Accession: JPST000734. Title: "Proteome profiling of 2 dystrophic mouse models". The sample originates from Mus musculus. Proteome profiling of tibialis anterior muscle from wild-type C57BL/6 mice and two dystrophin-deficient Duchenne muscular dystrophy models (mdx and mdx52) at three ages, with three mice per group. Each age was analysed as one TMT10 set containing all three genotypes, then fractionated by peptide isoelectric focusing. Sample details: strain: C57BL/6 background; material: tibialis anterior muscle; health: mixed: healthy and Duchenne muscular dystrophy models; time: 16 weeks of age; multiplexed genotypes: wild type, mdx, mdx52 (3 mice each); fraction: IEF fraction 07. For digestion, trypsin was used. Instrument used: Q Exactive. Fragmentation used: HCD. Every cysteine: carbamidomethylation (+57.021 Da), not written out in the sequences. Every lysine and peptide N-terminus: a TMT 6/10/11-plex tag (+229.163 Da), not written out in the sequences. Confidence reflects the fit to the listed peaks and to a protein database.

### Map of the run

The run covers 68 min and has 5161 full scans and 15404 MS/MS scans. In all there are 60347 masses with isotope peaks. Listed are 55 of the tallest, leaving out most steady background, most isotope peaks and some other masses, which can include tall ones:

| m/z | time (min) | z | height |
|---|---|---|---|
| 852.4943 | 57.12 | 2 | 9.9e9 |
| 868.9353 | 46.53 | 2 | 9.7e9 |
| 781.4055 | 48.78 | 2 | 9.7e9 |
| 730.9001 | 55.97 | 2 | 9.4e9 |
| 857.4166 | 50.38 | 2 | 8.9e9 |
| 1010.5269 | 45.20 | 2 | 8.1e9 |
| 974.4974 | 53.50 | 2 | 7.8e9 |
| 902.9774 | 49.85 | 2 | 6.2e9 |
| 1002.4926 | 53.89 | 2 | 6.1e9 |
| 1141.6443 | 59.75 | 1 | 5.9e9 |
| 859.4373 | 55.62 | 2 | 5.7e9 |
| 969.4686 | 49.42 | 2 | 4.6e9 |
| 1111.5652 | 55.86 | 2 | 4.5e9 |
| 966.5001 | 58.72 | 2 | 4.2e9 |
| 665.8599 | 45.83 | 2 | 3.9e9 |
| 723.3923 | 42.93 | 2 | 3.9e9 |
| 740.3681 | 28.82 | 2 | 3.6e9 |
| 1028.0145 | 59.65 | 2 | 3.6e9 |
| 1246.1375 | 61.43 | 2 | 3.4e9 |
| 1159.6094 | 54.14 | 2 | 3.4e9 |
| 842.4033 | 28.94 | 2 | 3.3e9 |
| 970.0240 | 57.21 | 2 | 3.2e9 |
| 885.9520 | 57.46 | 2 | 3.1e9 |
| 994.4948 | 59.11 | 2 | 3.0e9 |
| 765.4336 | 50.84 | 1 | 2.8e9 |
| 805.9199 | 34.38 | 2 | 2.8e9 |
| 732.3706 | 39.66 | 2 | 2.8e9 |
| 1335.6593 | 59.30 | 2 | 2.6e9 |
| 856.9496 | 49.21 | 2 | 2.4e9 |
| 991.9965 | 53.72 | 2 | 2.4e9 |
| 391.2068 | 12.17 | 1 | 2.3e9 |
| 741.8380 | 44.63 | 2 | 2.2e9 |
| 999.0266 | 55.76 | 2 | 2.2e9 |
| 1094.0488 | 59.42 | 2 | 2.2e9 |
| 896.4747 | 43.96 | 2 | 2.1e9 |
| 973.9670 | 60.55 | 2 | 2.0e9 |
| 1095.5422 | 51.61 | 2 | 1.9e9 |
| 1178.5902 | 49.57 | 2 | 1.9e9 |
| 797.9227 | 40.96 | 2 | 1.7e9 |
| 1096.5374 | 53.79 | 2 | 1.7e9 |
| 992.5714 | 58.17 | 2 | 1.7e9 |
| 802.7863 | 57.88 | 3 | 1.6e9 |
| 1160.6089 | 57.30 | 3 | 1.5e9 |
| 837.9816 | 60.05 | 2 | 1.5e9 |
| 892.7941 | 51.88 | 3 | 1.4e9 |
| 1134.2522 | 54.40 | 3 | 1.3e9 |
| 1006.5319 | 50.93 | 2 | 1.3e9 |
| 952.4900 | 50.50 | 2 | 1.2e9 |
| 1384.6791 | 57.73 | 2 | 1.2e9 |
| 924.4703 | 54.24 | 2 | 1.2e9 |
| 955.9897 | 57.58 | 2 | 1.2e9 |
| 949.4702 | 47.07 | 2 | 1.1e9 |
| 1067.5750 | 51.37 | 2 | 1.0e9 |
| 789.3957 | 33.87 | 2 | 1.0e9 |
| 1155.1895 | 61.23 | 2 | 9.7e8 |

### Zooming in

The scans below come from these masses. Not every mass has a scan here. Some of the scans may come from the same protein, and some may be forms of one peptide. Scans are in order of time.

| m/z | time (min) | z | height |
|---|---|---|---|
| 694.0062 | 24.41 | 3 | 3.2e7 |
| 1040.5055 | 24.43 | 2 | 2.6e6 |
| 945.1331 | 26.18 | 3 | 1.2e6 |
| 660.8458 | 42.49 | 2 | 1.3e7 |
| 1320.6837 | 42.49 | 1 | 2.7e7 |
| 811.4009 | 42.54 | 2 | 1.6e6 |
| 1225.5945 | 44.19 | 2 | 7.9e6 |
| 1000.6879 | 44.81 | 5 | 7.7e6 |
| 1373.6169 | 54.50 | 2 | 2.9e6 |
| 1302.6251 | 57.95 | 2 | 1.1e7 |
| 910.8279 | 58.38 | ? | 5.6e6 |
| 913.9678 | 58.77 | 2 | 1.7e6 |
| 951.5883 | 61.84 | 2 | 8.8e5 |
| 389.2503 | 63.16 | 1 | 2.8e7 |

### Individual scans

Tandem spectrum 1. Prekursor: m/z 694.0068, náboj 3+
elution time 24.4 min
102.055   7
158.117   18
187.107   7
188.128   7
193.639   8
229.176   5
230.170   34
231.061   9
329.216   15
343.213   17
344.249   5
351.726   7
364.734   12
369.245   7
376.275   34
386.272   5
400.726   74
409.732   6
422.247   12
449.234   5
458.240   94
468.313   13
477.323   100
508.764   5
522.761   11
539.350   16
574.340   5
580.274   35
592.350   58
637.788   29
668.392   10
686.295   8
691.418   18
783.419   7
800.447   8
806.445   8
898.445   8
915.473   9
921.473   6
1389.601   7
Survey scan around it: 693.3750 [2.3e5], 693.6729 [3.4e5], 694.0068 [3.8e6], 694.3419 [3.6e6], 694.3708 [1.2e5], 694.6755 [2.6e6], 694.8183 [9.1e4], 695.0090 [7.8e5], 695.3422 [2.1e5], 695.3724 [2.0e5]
ID: RVAEDDEDDDVDTK, probability 99%
Labelled peaks:
y1+: 376.275
y2+: 477.323
y3+: 592.350
y4+: 691.418
y5+: 806.445
y6+: 921.473
b1+: 386.272
b1++: 193.639
b4++: 343.213
b5+: 800.447
b5++: 400.726
b6+: 915.473
b6++: 458.240
b7++: 522.761
b8++: 580.274
b9++: 637.788
b10+: 1389.601
y3-H2O+: 574.340
b2-NH3+: 468.313
b3-NH3+: 539.350
b4-NH3+: 668.392
b5-NH3+: 783.419
b6-NH3+: 898.445
b6-H2O++: 449.234
b10-H2O++: 686.295
internal DD: 231.061
E immonium: 102.055
cleaved tag: 230.170

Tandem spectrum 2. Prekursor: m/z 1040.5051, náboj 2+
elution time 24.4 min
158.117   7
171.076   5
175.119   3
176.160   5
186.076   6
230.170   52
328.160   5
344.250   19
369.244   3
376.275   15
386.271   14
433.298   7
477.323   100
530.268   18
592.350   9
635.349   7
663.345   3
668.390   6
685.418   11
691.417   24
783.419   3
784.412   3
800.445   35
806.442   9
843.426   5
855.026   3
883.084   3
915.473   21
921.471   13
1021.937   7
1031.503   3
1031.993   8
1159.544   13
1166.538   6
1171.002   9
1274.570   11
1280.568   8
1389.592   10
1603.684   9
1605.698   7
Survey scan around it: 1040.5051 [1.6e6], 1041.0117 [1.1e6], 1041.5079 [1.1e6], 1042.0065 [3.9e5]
The same neutral mass as scan 1, in a different charge state and at about the same time. Shared peaks include that scan's b6+, b10+, y1+, y2+, y3+, y4+, y5+ and y6+.
ID: RVAEDDEDDDVDTK, probability 99%
Labelled peaks:
y1+: 376.275
y2+: 477.323
y3+: 592.350
y4+: 691.417
y5+: 806.442
y6+: 921.471
y9+: 1280.568
b1+: 386.271
b4+: 685.418
b5+: 800.445
b6+: 915.473
b8+: 1159.544
b9+: 1274.570
b10+: 1389.592
b12+: 1603.684
b4-NH3+: 668.390
b5-NH3+: 783.419
precursor-H2O++: 1031.503
precursor-NH3++: 1031.993
cleaved tag: 230.170

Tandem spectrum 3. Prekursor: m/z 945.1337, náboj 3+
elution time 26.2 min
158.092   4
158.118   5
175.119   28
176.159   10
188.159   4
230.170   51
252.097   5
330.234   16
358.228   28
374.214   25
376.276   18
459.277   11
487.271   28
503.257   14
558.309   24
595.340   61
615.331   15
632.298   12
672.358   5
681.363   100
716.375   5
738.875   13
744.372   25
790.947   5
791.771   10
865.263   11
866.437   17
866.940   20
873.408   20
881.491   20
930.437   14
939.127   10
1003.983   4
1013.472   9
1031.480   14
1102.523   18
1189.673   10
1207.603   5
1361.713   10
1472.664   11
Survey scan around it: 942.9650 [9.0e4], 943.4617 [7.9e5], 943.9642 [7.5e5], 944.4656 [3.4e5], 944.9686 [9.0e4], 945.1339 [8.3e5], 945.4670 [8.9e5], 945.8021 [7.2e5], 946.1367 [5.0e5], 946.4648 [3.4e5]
ID: QEAGEEGTAPSAN(+0.98)GDTKVEEAQR, probability 99%
Labelled peaks:
y1+: 175.119
y3+: 374.214
y4+: 503.257
y5+: 632.298
y8+: 1189.673
y8++: 595.340
y10+: 1361.713
y10++: 681.363
y11++: 738.875
y14++: 866.437
b1+: 358.228
b2+: 487.271
b3+: 558.309
b4+: 615.331
b5+: 744.372
b6+: 873.408
b7+: 930.437
b8+: 1031.480
b9+: 1102.523
b13+: 1472.664
y1-NH3+: 158.092
y10-H2O++: 672.358
b8-H2O+: 1013.472
a1+: 330.234
a2+: 459.277
a5+: 716.375
precursor-H2O+++: 939.127
cleaved tag: 230.170
y14++ iso1: 866.940

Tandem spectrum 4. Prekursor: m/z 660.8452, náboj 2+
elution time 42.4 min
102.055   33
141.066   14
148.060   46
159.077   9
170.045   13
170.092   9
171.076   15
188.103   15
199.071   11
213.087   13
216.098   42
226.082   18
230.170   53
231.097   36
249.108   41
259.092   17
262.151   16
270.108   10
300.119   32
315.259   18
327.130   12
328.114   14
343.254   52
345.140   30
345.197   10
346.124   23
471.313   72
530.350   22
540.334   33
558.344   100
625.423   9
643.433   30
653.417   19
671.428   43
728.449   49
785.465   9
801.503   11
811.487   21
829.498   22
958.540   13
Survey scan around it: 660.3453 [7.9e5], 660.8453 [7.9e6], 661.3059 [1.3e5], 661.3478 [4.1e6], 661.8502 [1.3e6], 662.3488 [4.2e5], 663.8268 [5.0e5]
ID: LQSIGTENTE, probability 99%
Labelled peaks:
y1+: 148.060
y2+: 249.108
b1+: 343.254
b2+: 471.313
b3+: 558.344
b4+: 671.428
b5+: 728.449
b6+: 829.498
b7+: 958.540
y2-H2O+: 231.097
y3-H2O+: 345.140
y3-NH3+: 346.124
b3-H2O+: 540.334
b4-H2O+: 653.417
b6-H2O+: 811.487
a1+: 315.259
a3+: 530.350
a4+: 643.433
a6+: 801.503
internal GT-H2O: 141.066
internal GT: 159.077
internal QS-CO: 188.103
internal QS: 216.098
E immonium: 102.055
cleaved tag: 230.170

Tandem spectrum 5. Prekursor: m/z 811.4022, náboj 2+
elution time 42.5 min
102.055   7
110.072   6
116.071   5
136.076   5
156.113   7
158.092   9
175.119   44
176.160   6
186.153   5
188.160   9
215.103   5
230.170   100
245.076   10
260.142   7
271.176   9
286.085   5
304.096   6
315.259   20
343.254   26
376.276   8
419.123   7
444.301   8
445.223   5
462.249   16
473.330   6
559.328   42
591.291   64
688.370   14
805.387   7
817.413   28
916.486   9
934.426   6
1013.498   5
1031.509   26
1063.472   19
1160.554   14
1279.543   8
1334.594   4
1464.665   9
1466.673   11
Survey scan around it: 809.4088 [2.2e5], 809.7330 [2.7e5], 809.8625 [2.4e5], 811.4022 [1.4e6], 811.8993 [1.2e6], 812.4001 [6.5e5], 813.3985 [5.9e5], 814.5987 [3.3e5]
ID: ELSEEDMDAVVR, probability 65%; alternatively LESEEDMDAVVR, probability 35%
Labelled peaks (top candidate):
y1+: 175.119
y7+: 805.387
y8+: 934.426
b3+: 559.328
b4+: 688.370
b5+: 817.413
b7+: 1063.472
y1-NH3+: 158.092
E immonium: 102.055
cleaved tag: 230.170

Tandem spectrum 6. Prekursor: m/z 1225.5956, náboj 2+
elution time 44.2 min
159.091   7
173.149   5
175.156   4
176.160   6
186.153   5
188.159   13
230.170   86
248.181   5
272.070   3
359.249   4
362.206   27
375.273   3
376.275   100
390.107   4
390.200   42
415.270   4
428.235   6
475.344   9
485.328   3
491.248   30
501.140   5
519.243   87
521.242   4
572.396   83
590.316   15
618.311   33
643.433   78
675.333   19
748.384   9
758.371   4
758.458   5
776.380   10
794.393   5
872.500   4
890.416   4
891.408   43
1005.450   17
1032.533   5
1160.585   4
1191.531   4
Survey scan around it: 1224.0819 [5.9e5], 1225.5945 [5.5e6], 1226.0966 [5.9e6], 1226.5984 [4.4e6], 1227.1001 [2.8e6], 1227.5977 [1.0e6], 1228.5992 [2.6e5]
ID: CEVGTN(+0.98)NWVQCNDAPVK, probability 90%; alternatively CEVGTNN(+0.98)WVQCNDAPVK, probability 10%
Labelled peaks (top candidate):
y1+: 376.275
y2+: 475.344
y3+: 572.396
y4+: 643.433
y5+: 758.458
y6+: 872.500
y7+: 1032.533
y8+: 1160.585
b1+: 390.200
b2+: 519.243
b3+: 618.311
b4+: 675.333
b5+: 776.380
b6+: 891.408
b7+: 1005.450
b8+: 1191.531
y1-NH3+: 359.249
b5-H2O+: 758.371
a1+: 362.206
a2+: 491.248
a3+: 590.316
a5+: 748.384
internal CND: 390.107
W immonium: 159.091
cleaved tag: 230.170

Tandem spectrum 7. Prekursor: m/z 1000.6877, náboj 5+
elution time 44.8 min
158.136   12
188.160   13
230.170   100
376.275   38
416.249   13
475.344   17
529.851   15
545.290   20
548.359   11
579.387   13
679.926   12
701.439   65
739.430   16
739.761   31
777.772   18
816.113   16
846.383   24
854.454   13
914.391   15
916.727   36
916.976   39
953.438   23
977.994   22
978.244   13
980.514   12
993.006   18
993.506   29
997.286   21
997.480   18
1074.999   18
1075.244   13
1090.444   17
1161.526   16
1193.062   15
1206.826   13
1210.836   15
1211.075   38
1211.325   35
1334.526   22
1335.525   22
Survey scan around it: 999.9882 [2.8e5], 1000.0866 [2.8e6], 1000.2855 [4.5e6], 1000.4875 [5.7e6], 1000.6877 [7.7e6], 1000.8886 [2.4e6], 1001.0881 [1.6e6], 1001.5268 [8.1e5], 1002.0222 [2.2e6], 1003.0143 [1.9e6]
ID: WEGEDEDEDVKDNWDDDDDENKEEAEVKPEVK as its M+3 isotope, probability 85%
Labelled peaks:
y1+: 376.275
y2+: 475.344
y4+: 701.439
y5++: 529.851
y6++: 579.387
y13+++: 739.430
y14+++: 777.772
y15+++: 816.113
y16+++: 854.454
b1+: 416.249
b2+: 545.290
b5+: 846.383
b7+: 1090.444
b9+: 1334.526
b12++: 953.438
cleaved tag: 230.170
y13+++ iso1: 739.761
b9+ iso1: 1335.525

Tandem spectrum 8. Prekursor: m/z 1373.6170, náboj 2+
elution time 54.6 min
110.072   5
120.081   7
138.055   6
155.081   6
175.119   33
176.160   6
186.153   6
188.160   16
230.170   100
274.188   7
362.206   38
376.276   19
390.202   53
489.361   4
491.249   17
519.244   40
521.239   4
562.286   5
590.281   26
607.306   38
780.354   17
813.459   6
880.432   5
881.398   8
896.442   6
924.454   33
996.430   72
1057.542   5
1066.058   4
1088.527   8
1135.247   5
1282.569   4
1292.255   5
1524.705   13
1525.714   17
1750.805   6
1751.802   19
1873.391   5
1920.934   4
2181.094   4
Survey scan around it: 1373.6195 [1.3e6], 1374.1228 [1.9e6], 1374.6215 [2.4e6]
ID: CEAW(+3.99)TDPEPGPAYDLTFCEVR, probability 90%
Labelled peaks:
y1+: 175.119
y2+: 274.188
y7+: 924.454
y13+: 1524.705
y15+: 1750.805
b1+: 390.202
b2+: 519.244
b3+: 590.281
b4+: 780.354
b5+: 881.398
b6+: 996.430
a1+: 362.206
a2+: 491.249
a3+: 562.286
internal PG: 155.081
F immonium: 120.081
cleaved tag: 230.170
y13+ iso1: 1525.714

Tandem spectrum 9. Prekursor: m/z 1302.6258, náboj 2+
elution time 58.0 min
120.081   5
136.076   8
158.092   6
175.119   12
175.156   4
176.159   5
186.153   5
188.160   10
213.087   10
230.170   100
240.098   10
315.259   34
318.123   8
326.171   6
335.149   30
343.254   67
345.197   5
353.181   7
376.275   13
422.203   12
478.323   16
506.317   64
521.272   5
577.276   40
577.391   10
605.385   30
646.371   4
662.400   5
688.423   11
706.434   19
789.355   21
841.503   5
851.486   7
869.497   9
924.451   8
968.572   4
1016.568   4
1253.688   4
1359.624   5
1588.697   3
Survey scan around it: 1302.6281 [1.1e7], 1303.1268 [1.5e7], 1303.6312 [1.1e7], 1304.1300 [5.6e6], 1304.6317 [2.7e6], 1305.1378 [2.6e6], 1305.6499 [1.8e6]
ID: LYVTYFGGDEAAGLEPDLECR, probability 99%
Labelled peaks:
y1+: 175.119
y2+: 335.149
y4+: 577.276
y6+: 789.355
y12+: 1359.624
y15+: 1588.697
b1+: 343.254
b2+: 506.317
b3+: 605.385
b4+: 706.434
b5+: 869.497
b6+: 1016.568
y1-NH3+: 158.092
y2-NH3+: 318.123
b4-H2O+: 688.423
b5-H2O+: 851.486
a1+: 315.259
a2+: 478.323
a3+: 577.391
a5+: 841.503
internal PD: 213.087
internal PDL: 326.171
F immonium: 120.081
Y immonium: 136.076
cleaved tag: 230.170

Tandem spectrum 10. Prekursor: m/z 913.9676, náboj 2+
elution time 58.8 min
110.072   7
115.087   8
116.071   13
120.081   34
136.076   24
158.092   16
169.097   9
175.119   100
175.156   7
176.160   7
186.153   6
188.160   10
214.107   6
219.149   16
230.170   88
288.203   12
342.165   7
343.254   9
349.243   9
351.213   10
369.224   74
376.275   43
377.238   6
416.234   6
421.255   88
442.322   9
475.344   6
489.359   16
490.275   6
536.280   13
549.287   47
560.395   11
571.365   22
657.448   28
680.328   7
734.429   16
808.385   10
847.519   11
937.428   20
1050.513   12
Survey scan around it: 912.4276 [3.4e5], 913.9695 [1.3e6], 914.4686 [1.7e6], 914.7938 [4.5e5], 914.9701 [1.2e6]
ID: FGDMQEIIQN(+0.98)FVR, probability 99%
Labelled peaks:
y1+: 175.119
y3+: 421.255
y4+: 536.280
b1+: 377.238
b3+: 549.287
b4+: 680.328
b5+: 808.385
b6+: 937.428
b7+: 1050.513
y1-NH3+: 158.092
a1+: 349.243
F immonium: 120.081
cleaved tag: 230.170

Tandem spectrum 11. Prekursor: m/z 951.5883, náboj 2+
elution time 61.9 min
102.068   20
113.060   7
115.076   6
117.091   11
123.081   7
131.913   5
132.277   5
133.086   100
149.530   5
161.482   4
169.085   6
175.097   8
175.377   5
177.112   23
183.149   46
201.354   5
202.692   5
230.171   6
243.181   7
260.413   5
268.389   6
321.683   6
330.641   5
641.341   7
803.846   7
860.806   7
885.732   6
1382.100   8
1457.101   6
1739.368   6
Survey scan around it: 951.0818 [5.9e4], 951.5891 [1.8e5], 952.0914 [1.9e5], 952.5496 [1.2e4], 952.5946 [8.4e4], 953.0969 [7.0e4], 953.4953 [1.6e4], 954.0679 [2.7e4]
ID: unknown

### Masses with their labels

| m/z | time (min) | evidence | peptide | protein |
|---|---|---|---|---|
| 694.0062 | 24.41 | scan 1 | RVAEDDEDDDVDTK | Ptma |
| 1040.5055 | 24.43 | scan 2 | RVAEDDEDDDVDTK | Ptma |
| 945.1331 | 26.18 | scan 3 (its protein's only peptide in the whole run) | QEAGEEGTAPSAN(+0.98)GDTKVEEAQR | Hmgn3 (rests on one peptide) |
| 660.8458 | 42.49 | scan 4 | LQSIGTENTE | Aldoa |
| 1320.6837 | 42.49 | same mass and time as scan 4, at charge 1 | LQSIGTENTE | Aldoa |
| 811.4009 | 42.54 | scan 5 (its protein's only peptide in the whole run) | ELSEEDMDAVVR (uncertain) | Sult3a2, if the peptide is right (rests on one peptide) |
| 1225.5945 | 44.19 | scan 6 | CEVGTN(+0.98)NWVQCNDAPVK (site uncertain) | Myom2 |
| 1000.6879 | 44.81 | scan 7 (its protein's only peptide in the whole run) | WEGEDEDEDVKDNWDDDDDENKEEAEVKPEVK as its M+3 isotope | Eif3j1 (or a close relative) (rests on one peptide) |
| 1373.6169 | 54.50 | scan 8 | CEAW(+3.99)TDPEPGPAYDLTFCEVR | Myom2 |
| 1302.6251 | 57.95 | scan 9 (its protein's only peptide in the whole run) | LYVTYFGGDEAAGLEPDLECR | Aars1 (rests on one peptide) |
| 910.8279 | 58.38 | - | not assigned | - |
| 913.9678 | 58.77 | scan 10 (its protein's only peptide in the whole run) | FGDMQEIIQN(+0.98)FVR | Ndrg2 (rests on one peptide) |
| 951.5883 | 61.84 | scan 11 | not assigned | - |
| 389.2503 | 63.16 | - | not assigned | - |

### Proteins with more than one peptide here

- Scans 6 and 8: 2 peptides of Myomesin 2 (Myom2, Q14BI5). These scans cover residues 422-438 and 805-825 of its 1463 residues.